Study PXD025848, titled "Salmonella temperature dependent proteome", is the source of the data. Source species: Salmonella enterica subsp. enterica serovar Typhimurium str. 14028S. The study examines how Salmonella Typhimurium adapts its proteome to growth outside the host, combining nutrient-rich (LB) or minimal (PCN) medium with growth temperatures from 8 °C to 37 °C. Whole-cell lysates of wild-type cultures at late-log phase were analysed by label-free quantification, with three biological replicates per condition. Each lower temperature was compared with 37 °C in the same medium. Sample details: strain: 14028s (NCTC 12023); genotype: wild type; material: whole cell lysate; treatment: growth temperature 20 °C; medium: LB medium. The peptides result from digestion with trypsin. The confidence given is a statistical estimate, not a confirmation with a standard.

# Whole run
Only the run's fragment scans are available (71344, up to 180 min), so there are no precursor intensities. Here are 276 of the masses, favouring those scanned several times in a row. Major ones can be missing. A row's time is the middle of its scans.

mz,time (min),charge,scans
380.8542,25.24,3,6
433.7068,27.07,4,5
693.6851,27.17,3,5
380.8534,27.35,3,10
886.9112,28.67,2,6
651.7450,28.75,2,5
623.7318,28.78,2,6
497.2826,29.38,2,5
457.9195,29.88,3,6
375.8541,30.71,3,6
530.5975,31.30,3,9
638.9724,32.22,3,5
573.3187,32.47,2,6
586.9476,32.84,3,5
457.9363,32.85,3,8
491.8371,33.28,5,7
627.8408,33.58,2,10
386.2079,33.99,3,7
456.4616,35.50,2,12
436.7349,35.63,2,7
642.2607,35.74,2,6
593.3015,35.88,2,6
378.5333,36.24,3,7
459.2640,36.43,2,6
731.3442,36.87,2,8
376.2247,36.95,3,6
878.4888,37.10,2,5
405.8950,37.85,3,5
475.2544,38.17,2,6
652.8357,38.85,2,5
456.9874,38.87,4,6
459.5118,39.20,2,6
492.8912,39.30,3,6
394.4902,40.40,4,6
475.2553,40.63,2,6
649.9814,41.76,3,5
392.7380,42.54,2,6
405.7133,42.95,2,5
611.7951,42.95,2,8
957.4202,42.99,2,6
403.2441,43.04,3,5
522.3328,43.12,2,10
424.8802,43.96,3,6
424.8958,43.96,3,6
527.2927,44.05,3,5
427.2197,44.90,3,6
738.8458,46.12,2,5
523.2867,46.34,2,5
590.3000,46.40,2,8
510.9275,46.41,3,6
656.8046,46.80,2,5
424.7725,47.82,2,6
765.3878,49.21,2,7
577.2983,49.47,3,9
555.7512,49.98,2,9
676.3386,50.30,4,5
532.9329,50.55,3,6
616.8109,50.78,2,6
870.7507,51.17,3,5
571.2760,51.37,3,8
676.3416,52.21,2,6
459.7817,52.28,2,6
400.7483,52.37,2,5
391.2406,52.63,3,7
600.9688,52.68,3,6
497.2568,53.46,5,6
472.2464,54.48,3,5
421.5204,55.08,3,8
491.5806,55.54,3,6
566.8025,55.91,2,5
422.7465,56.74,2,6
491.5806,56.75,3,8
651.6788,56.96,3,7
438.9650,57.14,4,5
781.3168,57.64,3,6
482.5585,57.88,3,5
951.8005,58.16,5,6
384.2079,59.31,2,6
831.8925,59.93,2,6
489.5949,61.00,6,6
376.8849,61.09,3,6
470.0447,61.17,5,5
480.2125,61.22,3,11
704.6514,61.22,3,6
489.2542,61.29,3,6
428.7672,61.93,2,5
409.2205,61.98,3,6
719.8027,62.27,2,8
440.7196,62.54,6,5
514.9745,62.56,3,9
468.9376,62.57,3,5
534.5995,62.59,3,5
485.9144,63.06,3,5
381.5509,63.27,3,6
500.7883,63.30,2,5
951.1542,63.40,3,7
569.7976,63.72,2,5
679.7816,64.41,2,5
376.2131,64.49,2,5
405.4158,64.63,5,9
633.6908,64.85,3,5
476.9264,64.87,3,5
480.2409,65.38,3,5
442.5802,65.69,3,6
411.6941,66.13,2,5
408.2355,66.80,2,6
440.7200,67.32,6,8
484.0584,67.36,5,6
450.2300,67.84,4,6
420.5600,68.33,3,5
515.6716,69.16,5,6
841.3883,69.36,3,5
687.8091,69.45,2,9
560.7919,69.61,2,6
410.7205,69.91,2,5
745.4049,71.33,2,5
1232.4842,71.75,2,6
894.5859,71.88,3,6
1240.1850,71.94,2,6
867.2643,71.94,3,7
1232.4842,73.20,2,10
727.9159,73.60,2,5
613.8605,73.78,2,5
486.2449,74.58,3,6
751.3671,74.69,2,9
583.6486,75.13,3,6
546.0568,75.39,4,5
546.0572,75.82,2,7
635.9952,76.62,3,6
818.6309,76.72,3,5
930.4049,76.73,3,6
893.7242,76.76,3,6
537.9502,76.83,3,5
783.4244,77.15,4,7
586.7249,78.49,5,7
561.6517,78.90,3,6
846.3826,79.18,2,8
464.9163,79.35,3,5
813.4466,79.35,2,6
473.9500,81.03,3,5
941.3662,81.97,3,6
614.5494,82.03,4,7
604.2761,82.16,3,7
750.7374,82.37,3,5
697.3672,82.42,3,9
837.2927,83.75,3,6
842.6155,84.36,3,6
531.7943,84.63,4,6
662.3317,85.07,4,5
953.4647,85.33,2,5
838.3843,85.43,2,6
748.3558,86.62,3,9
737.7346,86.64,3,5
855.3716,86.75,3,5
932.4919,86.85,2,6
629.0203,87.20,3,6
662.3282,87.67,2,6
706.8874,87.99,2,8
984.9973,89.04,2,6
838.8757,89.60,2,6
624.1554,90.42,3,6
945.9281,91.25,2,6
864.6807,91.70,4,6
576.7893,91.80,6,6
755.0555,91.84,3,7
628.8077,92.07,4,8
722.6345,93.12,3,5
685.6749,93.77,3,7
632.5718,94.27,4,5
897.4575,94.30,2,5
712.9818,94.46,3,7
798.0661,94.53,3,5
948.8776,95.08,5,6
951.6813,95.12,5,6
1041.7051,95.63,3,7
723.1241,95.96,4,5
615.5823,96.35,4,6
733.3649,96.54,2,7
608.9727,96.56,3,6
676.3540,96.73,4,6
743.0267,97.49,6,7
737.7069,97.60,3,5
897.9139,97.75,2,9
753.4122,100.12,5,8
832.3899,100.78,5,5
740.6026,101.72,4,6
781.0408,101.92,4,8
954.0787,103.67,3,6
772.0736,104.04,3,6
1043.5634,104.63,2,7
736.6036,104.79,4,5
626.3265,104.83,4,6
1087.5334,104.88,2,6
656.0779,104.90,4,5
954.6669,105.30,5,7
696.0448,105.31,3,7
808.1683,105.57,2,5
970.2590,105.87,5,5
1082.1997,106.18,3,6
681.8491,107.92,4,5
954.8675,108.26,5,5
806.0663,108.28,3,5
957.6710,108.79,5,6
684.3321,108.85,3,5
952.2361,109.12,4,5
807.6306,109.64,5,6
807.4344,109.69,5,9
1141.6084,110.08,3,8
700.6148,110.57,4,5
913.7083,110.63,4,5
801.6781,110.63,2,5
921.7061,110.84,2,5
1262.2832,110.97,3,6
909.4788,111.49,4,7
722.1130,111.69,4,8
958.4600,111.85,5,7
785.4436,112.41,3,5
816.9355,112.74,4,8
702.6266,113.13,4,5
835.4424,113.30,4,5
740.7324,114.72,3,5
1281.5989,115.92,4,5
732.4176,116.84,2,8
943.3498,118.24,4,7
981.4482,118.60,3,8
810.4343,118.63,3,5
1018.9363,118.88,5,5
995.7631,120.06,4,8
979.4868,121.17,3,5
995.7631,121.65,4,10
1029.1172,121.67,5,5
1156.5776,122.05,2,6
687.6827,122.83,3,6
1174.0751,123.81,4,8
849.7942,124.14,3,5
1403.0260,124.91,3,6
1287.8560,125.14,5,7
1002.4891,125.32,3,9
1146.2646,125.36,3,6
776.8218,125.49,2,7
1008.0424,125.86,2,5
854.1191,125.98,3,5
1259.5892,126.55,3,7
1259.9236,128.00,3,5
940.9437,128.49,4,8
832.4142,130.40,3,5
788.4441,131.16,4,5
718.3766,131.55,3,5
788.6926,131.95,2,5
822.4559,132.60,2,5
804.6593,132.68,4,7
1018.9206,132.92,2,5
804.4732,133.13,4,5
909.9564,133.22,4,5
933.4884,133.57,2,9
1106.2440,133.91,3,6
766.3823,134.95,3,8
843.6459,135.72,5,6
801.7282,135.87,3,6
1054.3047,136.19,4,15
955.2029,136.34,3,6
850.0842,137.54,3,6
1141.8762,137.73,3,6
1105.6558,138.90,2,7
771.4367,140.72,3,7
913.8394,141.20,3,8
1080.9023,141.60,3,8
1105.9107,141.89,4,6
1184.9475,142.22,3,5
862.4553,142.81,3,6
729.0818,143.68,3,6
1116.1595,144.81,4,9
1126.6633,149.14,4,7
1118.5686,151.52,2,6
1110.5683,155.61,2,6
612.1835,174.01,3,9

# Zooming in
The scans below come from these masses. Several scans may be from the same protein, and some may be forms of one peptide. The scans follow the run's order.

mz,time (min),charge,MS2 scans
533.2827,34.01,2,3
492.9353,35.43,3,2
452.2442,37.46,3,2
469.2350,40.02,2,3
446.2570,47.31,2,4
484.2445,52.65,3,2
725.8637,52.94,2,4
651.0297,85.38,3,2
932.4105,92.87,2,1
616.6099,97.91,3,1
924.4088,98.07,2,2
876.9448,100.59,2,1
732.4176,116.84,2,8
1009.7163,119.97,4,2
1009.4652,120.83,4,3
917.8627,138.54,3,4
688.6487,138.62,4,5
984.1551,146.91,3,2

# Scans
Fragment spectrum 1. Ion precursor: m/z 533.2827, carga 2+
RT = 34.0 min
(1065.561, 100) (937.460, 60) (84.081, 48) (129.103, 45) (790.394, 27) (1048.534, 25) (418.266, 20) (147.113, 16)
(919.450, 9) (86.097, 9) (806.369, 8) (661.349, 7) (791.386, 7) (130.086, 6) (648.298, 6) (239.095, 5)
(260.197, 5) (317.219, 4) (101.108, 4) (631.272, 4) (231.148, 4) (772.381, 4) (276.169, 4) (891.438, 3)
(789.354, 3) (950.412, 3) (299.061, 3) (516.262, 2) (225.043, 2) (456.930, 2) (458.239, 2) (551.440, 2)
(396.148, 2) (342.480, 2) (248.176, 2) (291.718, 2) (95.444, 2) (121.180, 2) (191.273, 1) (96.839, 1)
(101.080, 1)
Fragment matches: y1 +K 147.113, y2 +I 260.197, y3 +G 317.219, y4 +T 418.266, y6 +QD 661.349, y7 +E 790.394, y8 +F 937.460, b2 +KF 276.169, b5 +EQD 648.298, b7 +TG 806.369, b8 +I 919.450, y1-H2O 129.103, y1-NH3 130.086, y5-NH3 516.262, y7-H2O 772.381, b5-NH3 631.272, a1 101.108, a2 248.176, prec 1065.561, immonium K-NH3 84.081, immonium L/I 86.097
Matches:
#1 KFEQDTGIK, probability 99%

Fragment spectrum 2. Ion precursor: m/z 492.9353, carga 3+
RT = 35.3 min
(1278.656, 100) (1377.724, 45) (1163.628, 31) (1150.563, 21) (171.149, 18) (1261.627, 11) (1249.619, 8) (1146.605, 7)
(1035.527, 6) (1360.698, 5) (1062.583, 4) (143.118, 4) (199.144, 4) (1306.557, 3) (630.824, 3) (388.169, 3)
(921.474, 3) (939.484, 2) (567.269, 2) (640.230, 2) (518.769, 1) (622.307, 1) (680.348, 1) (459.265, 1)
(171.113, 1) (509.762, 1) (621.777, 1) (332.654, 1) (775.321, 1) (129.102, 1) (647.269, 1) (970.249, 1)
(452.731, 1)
Fragment matches: y9 1062.583, y10 +T 1163.628, y11 +D 1278.656, y12 +V 1377.724, b2 +VV 199.144, y1-H2O 129.102, y10-NH3 1146.605, y11-NH3 1261.627, y11-H2O²⁺ 630.824, y12-NH3 1360.698, a2 171.149
Matches:
#1 VVDTGGRVERFNK, probability 90%

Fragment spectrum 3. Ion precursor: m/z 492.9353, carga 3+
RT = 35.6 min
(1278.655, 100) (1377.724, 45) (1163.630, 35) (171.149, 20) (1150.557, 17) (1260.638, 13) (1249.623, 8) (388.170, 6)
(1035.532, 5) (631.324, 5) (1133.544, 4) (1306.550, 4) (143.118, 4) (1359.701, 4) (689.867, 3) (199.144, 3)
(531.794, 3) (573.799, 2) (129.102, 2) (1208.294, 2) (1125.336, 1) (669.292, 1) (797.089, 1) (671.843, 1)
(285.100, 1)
The same precursor as scan 2 and at about the same time. The peaks in common include that scan's b2, y10, y11 and y12.
Fragment matches: y9²⁺ 531.794, y10 +T 1163.630, y11 +D 1278.655, y12 +V 1377.724, b2 +VV 199.144, y1-H2O 129.102, y10-NH3²⁺ 573.799, y11-H2O 1260.638, y11-NH3²⁺ 631.324, y12-H2O 1359.701, a2 171.149
Matches:
#1 VVDTGGRVERFNK, probability 90%

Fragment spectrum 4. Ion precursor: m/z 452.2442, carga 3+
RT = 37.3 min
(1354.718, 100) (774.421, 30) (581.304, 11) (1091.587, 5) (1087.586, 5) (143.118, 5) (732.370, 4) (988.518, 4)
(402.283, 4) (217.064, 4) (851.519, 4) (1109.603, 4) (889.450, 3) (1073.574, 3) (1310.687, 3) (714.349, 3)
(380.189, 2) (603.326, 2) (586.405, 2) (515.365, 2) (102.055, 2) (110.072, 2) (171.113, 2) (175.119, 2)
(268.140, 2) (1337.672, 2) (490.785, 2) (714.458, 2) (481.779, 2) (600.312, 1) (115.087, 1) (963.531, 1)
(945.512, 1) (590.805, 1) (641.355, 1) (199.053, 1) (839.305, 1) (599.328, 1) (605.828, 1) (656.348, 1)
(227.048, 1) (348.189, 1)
Fragment matches: y1 +R 175.119, y7 774.421, y8 +D 889.450, y9 +V 988.518, y10 +V 1087.586, b2 +[Gln->pyro-Glu]-QR 268.140, b5 +VVD 581.304, b11²⁺ 590.805, y5-NH3 599.328, y6-NH3 656.348, prec 1354.718, immonium E 102.055
Matches:
#1 [Gln->pyro-Glu]-QRVVDTGGRVER, probability 90%

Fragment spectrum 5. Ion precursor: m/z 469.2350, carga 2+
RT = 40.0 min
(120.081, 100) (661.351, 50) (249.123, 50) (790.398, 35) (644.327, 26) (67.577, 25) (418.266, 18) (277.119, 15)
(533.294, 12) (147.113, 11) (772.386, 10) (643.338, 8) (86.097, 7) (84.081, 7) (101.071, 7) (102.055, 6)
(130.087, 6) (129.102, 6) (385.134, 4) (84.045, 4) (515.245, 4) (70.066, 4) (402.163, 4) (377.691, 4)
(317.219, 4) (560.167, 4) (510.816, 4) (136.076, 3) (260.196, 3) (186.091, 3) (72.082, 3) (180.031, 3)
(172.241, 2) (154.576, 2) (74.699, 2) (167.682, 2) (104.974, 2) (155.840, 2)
Against scan 1, this peptide measures about 128.10 Da lighter. The peaks in common include scan 1's y1, y2, y3, y4, y6 and y7.
Fragment matches: y1 +K 147.113, y2 +I 260.196, y3 +G 317.219, y4 +T 418.266, y5 +D 533.294, y6 +Q 661.351, y7 +E 790.398, b2 +FE 277.119, y1-H2O 129.102, y1-NH3 130.087, y6-H2O 643.338, y6-NH3 644.327, y7-H2O 772.386, a2 249.123, int(QDTG) 402.163, immonium E-H2O 84.045, immonium K-NH3 84.081, immonium L/I 86.097, immonium Q 101.071, immonium E 102.055, immonium F 120.081
Matches:
#1 FEQDTGIK, probability 99%

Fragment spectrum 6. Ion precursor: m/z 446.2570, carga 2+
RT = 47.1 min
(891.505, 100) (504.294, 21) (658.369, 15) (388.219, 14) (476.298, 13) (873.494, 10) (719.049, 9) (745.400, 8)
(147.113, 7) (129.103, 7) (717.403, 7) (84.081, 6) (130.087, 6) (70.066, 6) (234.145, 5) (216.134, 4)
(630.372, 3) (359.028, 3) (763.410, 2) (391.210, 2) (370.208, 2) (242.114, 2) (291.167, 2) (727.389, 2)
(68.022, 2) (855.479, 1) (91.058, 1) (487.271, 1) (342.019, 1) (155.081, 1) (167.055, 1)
Fragment matches: y1 +K 147.113, y2 +S 234.145, y3 +G 291.167, y4 +P 388.219, b3 +RFS 391.210, b4 +I 504.294, b6 +PG 658.369, b7 +S 745.400, y1-H2O 129.103, y1-NH3 130.087, y2-H2O 216.134, y4-H2O 370.208, b4-NH3 487.271, b7-H2O 727.389, a4 476.298, a6 630.372, a7 717.403, prec 891.505, int(PGS) 242.114, immonium P 70.066, immonium K-NH3 84.081
Matches:
#1 RFSIPGSK, probability 99%

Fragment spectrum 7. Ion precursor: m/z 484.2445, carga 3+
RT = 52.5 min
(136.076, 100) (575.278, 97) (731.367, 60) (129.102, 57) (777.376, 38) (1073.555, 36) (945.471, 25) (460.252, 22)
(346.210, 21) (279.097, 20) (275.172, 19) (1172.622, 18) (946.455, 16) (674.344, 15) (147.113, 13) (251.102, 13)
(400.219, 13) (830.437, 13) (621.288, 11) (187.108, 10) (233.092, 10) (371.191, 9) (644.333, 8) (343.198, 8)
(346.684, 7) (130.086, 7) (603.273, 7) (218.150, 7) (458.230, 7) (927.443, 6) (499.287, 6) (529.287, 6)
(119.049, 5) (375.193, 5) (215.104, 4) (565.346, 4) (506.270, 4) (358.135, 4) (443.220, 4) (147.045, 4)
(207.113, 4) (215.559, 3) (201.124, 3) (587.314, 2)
Fragment matches: y1 +K 147.113, y2 +A 218.150, y3 +G 275.172, y4 +A 346.210, y5 +N 460.252, y6 +D 575.278, y7 +V 674.344, y8 +G 731.367, y9 +V 830.437, y10 +D 945.471, y11 +K 1073.555, y12 +V 1172.622, y13²⁺ +D 644.333, b2 +YD 279.097, b5 +VKD 621.288, b7 +VG 777.376, y1-H2O 129.102, y1-NH3 130.086, y2-NH3 201.124, y5-NH3 443.220, y10-H2O 927.443, b5-H2O 603.273, a2 251.102, int(DV-CO) 187.108, int(DV) 215.104, int(DVK) 343.198, int(DNAG) 358.135, int(DVGV) 371.191, int(KDVG) 400.219, immonium Y 136.076
Matches:
#1 YDVKDVGVDNAGAK, probability 99%

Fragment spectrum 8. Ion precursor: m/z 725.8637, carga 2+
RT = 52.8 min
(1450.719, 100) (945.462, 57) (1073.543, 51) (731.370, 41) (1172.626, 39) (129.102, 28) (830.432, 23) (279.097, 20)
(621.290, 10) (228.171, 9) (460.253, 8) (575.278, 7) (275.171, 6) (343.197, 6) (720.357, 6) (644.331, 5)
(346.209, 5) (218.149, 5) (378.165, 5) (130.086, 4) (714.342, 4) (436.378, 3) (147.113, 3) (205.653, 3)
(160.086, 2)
The same neutral mass as scan 7, in a different charge state and at about the same time. Shared peaks include that scan's y4, y5, y6, y8, y9, y10, y12 and y13²⁺.
Fragment matches: y1 +K 147.113, y2 +A 218.149, y3 +G 275.171, y4 +A 346.209, y5 +N 460.253, y6 +D 575.278, y8 +GV 731.370, y9 +V 830.432, y10 +D 945.462, y12 +VK 1172.626, y13²⁺ +D 644.331, b2 +YD 279.097, b3 +V 378.165, b5 +KD 621.290, b6 +V 720.357, y1-H2O 129.102, y1-NH3 130.086, y8-NH3 714.342, prec 1450.719, int(VK) 228.171, int(DVK) 343.197
Matches:
#1 YDVKDVGVDNAGAK, probability 99%

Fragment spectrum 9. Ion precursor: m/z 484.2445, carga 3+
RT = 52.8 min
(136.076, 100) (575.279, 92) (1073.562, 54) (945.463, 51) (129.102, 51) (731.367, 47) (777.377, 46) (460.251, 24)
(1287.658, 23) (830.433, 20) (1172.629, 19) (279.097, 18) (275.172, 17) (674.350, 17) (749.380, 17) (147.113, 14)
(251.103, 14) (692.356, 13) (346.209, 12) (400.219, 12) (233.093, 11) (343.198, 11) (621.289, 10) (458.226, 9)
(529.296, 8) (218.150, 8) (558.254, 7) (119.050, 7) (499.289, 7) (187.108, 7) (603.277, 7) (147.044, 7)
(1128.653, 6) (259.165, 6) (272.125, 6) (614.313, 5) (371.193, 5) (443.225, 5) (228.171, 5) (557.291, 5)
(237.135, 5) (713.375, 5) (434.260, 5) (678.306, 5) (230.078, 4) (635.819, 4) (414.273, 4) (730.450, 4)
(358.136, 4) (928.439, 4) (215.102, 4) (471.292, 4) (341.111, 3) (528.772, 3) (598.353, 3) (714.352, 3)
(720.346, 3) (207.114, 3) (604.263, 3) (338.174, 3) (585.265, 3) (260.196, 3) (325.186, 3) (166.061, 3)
Same precursor as scan 7 and at about the same time. Recurring here: scan 7's y5, y6, y7, y8, y9, y10, y11 and y12.
Fragment matches: y1 +K 147.113, y2 +A 218.150, y3 +G 275.172, y4 +A 346.209, y5 +N 460.251, y6 +D 575.279, y7 +V 674.350, y8 +G 731.367, y9 +V 830.433, y10 +D 945.463, y11 +K 1073.562, y12 +V 1172.629, y13 +D 1287.658, b2 +YD 279.097, b5 +VKD 621.289, b7 +VG 777.377, y1-H2O 129.102, y5-NH3 443.225, y6-NH3 558.254, y10-NH3 928.439, y11-NH3²⁺ 528.772, y13-NH3²⁺ 635.819, b5-H2O 603.277, b5-NH3 604.263, a2 251.103, a7 749.380, int(DV-CO) 187.108, int(DV) 215.102, int(VK) 228.171, int(DN) 230.078, int(DVG) 272.125, int(DVK) 343.198, int(DNAG) 358.136, int(DVGV) 371.193, int(KDVG) 400.219, int(DVKD) 458.226, immonium Y 136.076
Matches:
#1 YDVKDVGVDNAGAK, probability 99%

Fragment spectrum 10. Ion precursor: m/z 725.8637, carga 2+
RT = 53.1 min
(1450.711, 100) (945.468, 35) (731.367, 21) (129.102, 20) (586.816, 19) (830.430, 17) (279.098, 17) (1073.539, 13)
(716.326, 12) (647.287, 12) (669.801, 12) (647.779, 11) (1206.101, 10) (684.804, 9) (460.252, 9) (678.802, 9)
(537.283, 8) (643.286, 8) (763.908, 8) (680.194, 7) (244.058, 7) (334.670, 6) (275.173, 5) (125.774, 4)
Same precursor as scan 8 and at about the same time. Recurring here: that scan's b2, y3, y5, y8, y9 and y10.
Fragment matches: y3 +GAK 275.173, y5 +NA 460.252, y8 +GVD 731.367, y9 +V 830.430, y10 +D 945.468, y11²⁺ +K 537.283, y12²⁺ +V 586.816, b2 +YD 279.098, y1-H2O 129.102, prec 1450.711
Matches:
#1 YDVKDVGVDNAGAK, probability 99%

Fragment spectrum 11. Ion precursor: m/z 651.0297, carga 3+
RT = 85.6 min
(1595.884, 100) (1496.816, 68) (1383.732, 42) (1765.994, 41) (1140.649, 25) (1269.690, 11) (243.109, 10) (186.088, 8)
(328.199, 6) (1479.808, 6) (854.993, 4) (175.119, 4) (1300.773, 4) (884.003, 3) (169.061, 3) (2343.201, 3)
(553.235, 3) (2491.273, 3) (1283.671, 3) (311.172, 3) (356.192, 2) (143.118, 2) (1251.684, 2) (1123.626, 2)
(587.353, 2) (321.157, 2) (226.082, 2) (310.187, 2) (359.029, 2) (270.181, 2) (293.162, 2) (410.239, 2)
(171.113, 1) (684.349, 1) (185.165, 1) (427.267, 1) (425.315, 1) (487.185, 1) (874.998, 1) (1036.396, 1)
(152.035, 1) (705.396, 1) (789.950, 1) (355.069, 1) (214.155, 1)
Fragment matches: y1 +R 175.119, y10 1140.649, y11 +E 1269.690, y12 +N 1383.732, y13 +L 1496.816, y14 +V 1595.884, y15²⁺ +I 854.993, y16 +G 1765.994, b2 +GQ 186.088, b3 +G 243.109, b4 +I 356.192, y10-NH3 1123.626, y11-H2O 1251.684, b2-NH3 169.061, b3-NH3 226.082, a4 328.199, int(GI-CO) 143.118, int(GI) 171.113, int(GIV) 270.181
Matches:
#1 GQGIVLNEPSVVAIRQDR, probability 90%

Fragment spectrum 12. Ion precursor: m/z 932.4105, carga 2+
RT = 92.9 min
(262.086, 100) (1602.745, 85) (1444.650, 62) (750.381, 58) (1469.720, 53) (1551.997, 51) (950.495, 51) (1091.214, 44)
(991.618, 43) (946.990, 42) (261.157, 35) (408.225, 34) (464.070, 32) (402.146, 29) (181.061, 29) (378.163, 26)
Fragment matches: y2 +NK 261.157, y3 +F 408.225, y7 750.381, y9 +SI 950.495, y13 1444.650, y15 +SA 1602.745, b2 +NM[Oxidation] 262.086, b4-H2O 402.146
Matches:
#1 NM[Oxidation]SADTDYSIAEAAFNK, probability 90%

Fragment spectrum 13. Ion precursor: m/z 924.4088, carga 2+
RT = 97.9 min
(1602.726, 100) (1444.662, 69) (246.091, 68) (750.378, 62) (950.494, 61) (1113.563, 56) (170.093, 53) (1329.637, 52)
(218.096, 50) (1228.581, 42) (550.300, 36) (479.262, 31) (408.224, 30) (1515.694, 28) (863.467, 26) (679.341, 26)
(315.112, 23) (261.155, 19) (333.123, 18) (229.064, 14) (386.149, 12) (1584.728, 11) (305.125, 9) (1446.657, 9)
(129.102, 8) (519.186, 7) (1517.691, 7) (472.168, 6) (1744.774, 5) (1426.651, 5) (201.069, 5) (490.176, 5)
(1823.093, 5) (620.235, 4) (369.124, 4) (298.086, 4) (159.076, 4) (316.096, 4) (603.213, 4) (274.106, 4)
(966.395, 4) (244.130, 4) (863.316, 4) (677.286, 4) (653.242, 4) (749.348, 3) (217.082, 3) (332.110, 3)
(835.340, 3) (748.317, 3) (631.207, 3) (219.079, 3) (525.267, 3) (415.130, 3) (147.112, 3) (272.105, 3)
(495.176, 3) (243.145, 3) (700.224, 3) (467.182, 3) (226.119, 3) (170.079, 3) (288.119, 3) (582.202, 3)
Compared with scan 12, the neutral mass is about 16.00 Da lighter. Shared peaks include scan 12's y2, y3, y7, y9, y13 and y15.
Fragment matches: y1 +K 147.112, y2 +N 261.155, y3 +F 408.224, y4 +A 479.262, y5 +A 550.300, y6 +E 679.341, y7 +A 750.378, y8 +I 863.467, y9 +S 950.494, y10 +Y 1113.563, y11 +D 1228.581, y12 +T 1329.637, y13 +D 1444.662, y14 +A 1515.694, y15 +S 1602.726, b2 +NM 246.091, b3 +S 333.123, b5 +AD 519.186, b6 +T 620.235, y1-H2O 129.102, y2-H2O 243.145, y2-NH3 244.130, y13-H2O 1426.651, y14-H2O²⁺ 749.348, y15-H2O 1584.728, b2-NH3 229.064, b3-H2O 315.112, b3-NH3 316.096, b4-H2O 386.149, b6-NH3 603.213, a2 218.096, a3 305.125, int(SA) 159.076, int(MS-H2O) 201.069, int(DT) 217.082, int(MS) 219.079, int(SAD) 274.106, int(ADT) 288.119, int(DTD) 332.110, int(DTDY) 495.176
Matches:
#1 NMSADTDYSIAEAAFNK, probability 99%

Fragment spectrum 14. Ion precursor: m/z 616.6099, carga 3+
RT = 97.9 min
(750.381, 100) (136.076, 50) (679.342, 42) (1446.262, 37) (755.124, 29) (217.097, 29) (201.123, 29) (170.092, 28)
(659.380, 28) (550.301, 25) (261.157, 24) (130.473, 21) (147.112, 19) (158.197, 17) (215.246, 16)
Same neutral mass as scan 13, at another charge and at about the same time. Recurring here: that scan's y1, y2, y5, y6 and y7.
Fragment matches: y1 +K 147.112, y2 +N 261.157, y5 +AAF 550.301, y6 +E 679.342, y7 +A 750.381, int(SI) 201.123, immonium Y 136.076
Matches:
#1 NMSADTDYSIAEAAFNK, probability 90%

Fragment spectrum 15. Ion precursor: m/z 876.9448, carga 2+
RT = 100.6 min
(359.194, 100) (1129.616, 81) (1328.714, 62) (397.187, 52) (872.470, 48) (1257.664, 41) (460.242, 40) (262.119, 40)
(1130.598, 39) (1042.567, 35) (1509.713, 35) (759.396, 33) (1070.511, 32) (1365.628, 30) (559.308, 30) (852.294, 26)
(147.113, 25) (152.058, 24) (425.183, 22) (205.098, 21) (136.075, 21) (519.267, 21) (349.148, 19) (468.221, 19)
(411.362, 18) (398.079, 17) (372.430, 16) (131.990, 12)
Fragment matches: y1 +K 147.113, y3 +PD 359.194, y4 +T 460.242, y5 +V 559.308, y7 +AE 759.396, y8 +L 872.470, y10 +GL 1042.567, y11 +S 1129.616, y12 +Q 1257.664, y13 +A 1328.714, b2 +FG 205.098, b3 +G 262.119, b4 +Y 425.183, a4 397.187, int(GGYA) 349.148, immonium Y 136.075
Matches:
#1 FGGYAQSGLLAEVTPDK, probability 99%

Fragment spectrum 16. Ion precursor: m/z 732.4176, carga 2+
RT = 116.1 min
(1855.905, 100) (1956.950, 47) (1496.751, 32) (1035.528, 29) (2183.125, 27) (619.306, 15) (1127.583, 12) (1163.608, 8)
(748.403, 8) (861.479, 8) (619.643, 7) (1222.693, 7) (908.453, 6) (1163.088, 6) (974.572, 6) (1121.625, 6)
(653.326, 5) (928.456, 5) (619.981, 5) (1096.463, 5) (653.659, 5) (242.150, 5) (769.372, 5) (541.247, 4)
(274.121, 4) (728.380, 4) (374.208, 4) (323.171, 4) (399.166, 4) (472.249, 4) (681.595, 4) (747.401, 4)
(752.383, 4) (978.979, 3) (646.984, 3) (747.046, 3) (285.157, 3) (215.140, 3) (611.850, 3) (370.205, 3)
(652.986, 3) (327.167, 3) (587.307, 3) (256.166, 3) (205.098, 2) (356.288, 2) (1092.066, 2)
Fragment matches: y6 748.403, y7 +I 861.479, y8 +L 974.572, y9 +F 1121.625, y10 +T 1222.693, y10²⁺ 611.850, b3 +AGL 242.150, b5-H2O 472.249
Matches:
#1 AGLTFLIDMIKNK, probability 90%
Probable second peptide in the scan: ALQGVMAALLTPFDHQQQLDSESLRR [z=4] - y12 1496.751, y15 1855.905, y16 1956.950, y18 2183.125

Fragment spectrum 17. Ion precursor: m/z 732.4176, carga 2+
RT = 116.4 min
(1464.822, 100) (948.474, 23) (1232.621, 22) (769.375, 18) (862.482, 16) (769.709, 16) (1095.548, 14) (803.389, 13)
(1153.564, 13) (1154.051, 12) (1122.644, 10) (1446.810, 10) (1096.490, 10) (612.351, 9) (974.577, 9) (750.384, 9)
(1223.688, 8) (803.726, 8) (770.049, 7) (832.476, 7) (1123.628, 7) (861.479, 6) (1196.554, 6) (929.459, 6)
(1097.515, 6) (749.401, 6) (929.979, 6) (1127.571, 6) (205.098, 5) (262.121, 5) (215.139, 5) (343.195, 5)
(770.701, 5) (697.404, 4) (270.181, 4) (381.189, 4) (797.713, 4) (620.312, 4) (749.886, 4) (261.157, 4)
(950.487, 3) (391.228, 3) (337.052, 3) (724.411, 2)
Fragment matches: y2 +NK 261.157, y7 861.479, y8 +L 974.577, b4 343.195
Matches:
#1 AGLTFLIDMIKNK, probability 90%

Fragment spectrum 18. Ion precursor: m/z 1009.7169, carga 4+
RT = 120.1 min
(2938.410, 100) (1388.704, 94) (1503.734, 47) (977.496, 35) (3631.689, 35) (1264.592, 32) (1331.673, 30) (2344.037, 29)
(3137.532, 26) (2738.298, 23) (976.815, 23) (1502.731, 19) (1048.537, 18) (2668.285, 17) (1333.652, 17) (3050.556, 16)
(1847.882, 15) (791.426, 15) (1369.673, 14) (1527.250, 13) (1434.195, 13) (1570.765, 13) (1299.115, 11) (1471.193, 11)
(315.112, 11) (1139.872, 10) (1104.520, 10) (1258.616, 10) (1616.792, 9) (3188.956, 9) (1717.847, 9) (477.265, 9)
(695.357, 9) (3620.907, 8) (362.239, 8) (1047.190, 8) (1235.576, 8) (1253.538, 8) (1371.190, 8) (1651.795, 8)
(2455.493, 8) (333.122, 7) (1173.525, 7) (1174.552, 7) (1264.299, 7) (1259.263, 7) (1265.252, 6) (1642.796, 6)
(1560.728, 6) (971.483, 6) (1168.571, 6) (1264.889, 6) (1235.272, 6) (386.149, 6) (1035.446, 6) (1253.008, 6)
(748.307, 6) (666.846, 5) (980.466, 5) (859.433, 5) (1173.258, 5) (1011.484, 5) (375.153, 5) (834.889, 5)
Fragment matches: y3 +KSK 362.239, y4 +D 477.265, y7 +SNI 791.426, y8 +W 977.496, y9 +A 1048.537, y11 +PW 1331.673, y12 +G 1388.704, y13 +N 1502.731, y16 +MTI 1847.882, y25 2738.298, y25²⁺ 1369.673, y26²⁺ +E 1434.195, y27 +A 2938.410, b3 +NMS 333.122, y29-H2O²⁺ 1560.728, y30-NH3²⁺ 1642.796, b3-H2O 315.112, b4-H2O 386.149, int(SADT) 375.153
Matches:
#1 NMSADTDYSIAEAAFDKGETAMTINGPWAWSNIDKSK, probability 90%

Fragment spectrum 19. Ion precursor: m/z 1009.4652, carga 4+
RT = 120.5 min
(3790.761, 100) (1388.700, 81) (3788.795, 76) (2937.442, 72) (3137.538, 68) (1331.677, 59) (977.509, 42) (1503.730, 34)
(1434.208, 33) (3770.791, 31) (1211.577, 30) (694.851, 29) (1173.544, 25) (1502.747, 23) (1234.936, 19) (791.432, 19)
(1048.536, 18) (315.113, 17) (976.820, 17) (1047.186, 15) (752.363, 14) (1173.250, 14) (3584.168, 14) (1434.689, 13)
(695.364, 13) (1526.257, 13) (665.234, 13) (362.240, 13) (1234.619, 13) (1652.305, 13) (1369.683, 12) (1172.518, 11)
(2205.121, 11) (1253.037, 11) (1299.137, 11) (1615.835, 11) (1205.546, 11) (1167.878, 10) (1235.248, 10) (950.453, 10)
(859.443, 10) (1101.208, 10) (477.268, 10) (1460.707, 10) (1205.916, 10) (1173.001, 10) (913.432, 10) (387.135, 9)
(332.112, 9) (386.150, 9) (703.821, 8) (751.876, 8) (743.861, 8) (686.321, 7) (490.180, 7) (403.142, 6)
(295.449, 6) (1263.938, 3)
Fragment matches: y3 +KSK 362.240, y4 +D 477.268, y7 +SNI 791.432, y8 +W 977.509, y9 +A 1048.536, y10 +W 1234.619, y11 +P 1331.677, y12 +G 1388.700, y12²⁺ 694.851, y13 +N 1502.747, y13²⁺ 751.876, y14 +I 1615.835, y27 2937.442, y29 +SI 3137.538, y34³⁺ 1234.936, y35³⁺ +S 1263.938, y27-NH3²⁺ 1460.707, b3-H2O 315.113, b4-H2O 386.150, b4-NH3 387.135, int(DTD) 332.112
Matches:
#1 NMSADTDYSIAEAAFNKGETAMTINGPWAWSNIDKSK, probability 90%

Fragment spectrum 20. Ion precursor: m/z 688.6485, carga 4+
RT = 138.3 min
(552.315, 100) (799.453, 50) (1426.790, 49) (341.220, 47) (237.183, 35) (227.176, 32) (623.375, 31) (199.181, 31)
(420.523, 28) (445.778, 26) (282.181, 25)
Fragment matches: y3 +PPK 341.220, y5 +PN 552.315, y14²⁺ 799.453, b2 +LI 227.176, a2 199.181, int(PIA) 282.181
Matches:
#1 LIAYPIAVEALSLIYNKDLVPNPPK, probability 60%

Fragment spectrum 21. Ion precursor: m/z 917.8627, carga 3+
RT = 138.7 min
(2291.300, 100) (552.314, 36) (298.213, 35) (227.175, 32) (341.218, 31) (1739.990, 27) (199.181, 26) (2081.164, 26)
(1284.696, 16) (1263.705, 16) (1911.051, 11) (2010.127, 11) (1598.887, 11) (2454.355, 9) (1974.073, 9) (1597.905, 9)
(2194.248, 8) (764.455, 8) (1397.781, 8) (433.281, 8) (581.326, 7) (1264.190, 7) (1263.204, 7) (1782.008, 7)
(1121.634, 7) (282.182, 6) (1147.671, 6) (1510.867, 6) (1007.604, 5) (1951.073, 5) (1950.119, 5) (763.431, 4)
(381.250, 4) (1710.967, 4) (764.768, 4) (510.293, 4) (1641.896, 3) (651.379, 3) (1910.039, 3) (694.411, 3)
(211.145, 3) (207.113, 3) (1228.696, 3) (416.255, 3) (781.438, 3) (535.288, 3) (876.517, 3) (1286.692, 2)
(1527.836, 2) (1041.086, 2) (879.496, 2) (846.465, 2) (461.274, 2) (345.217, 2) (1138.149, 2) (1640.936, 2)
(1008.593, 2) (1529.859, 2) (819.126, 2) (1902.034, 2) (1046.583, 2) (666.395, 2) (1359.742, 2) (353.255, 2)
Fragment matches: y3 +PPK 341.218, y5 +PN 552.314, y6 +V 651.379, y8 +DL 879.496, y10 +NK 1121.634, y11 +Y 1284.696, y12 +I 1397.781, y13 +L 1510.867, y14 +S 1597.905, y15 +L 1710.967, y16 +A 1782.008, y17 +E 1911.051, y18 +V 2010.127, y19 +A 2081.164, y19²⁺ 1041.086, y20 +I 2194.248, y21 +P 2291.300, y22 +Y 2454.355, y23²⁺ +A 1263.204, b2 +LI 227.175, b3 +A 298.213, b4 +Y 461.274, y5-NH3 535.288, a2 199.181, a4 433.281, int(PI) 211.145, int(PIA) 282.182, int(PIAV) 381.250, int(PIAVE) 510.293, int(PIAVEA) 581.326, y23²⁺ isotope 1263.705
Matches:
#1 LIAYPIAVEALSLIYNKDLVPNPPK, probability 99%

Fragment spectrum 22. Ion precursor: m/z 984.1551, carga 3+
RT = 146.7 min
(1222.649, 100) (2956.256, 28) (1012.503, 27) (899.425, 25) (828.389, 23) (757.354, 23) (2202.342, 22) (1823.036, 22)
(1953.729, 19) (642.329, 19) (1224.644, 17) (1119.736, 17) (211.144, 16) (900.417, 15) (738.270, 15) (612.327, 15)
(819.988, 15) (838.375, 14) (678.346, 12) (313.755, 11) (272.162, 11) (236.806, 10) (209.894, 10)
Fragment matches: y6 642.329, y7 +D 757.354, y8 +A 828.389, y9 +A 899.425, y10 +I 1012.503, y12 +PL 1222.649, b3 +SAI 272.162, int(PL) 211.144
Matches:
#1 SAIMFNLQEPYFTWPLIAADGGYAFK, probability 45%
#2 SALMFNLQEPYFTWPLIAADGGYAFK, probability 45%

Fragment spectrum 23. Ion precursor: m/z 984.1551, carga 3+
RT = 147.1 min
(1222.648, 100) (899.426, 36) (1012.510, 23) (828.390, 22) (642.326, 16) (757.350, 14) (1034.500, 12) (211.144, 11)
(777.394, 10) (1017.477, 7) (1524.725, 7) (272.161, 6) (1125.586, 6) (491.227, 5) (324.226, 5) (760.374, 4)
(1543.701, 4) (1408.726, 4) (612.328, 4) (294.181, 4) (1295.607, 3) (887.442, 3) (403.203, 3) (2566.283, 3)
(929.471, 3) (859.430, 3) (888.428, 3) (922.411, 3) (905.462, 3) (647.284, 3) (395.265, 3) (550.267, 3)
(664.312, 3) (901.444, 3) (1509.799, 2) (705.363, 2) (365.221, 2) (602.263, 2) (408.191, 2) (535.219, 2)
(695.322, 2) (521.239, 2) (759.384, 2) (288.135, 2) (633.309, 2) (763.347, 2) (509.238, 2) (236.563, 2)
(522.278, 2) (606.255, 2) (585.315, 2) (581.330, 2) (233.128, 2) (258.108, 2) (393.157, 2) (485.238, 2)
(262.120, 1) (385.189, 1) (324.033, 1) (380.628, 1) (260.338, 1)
Fragment matches: y2 +FK 294.181, y3 +A 365.221, y6 +GGY 642.326, y7 +D 757.350, y8 +A 828.390, y9 +A 899.426, y10 +I 1012.510, y11 +L 1125.586, y12 +P 1222.648, y13 +W 1408.726, b3 +SAI 272.161, b4 +M 403.203, b5 +F 550.267, b6 +N 664.312, b7 +L 777.394, b8 +Q 905.462, b9 +E 1034.500, y16-H2O²⁺ 901.444, b4-H2O 385.189, b6-NH3 647.284, b7-H2O 759.384, b7-NH3 760.374, b8-H2O 887.442, b8-NH3 888.428, b9-NH3 1017.477, b13-H2O 1524.725, a5 522.278, int(PL) 211.144, int(QE) 258.108, int(FN) 262.120, int(TW) 288.135, int(PLI) 324.226, int(MFN) 393.157, int(PLIA) 395.265, int(PYF) 408.191, int(NLQE) 485.238, int(PYFT) 509.238, int(PLIAAD) 581.330, int(PYFTW) 695.322
Matches:
#1 SAIMFNLQEPYFTWPLIAADGGYAFK, probability 50%
#2 SALMFNLQEPYFTWPLIAADGGYAFK, probability 50%

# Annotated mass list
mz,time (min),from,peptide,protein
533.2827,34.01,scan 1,KFEQDTGIK,malE
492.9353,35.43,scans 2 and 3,VVDTGGRVERFNK,rpmE
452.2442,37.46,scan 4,[Gln->pyro-Glu]-QRVVDTGGRVER,rpmE
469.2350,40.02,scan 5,FEQDTGIK,malE
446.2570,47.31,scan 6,RFSIPGSK,rpmE
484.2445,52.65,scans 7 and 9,YDVKDVGVDNAGAK,malE
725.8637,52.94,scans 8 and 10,YDVKDVGVDNAGAK,malE
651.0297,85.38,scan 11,GQGIVLNEPSVVAIRQDR,mreB
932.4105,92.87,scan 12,NM[Oxidation]SADTDYSIAEAAFNK,malE
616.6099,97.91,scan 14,NMSADTDYSIAEAAFNK,malE
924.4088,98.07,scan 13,NMSADTDYSIAEAAFNK,malE
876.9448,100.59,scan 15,FGGYAQSGLLAEVTPDK,malE
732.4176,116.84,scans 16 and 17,AGLTFLIDMIKNK,malE
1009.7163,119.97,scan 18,NMSADTDYSIAEAAFDKGETAMTINGPWAWSNIDKSK,malE (or a close relative)
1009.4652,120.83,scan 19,NMSADTDYSIAEAAFNKGETAMTINGPWAWSNIDKSK,malE
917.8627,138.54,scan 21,LIAYPIAVEALSLIYNKDLVPNPPK,malE
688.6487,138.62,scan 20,LIAYPIAVEALSLIYNKDLVPNPPK (uncertain),"malE, if the peptide is right"
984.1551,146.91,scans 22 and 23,SAIMFNLQEPYFTWPLIAADGGYAFK (I or L uncertain),malE

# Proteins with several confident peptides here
- Scans 1, 5, 7, 8, 9, 10, 12, 13, 14, 15, 16, 17, 18, 19, 21, 22 and 23: 10 peptides of Maltose/maltodextrin-binding periplasmic protein (malE, P19576). These scans cover residues 52-60, 93-109, 129-153, 171-196 and 202-265 of its 396 residues. 1 of the peptides could also come from a close relative. Scan 20 may belong here too.
- Scans 2, 3, 4 and 6: 3 peptides of Large ribosomal subunit protein bL31 (rpmE, P66191). These scans cover residues 48-70 of its 70 residues.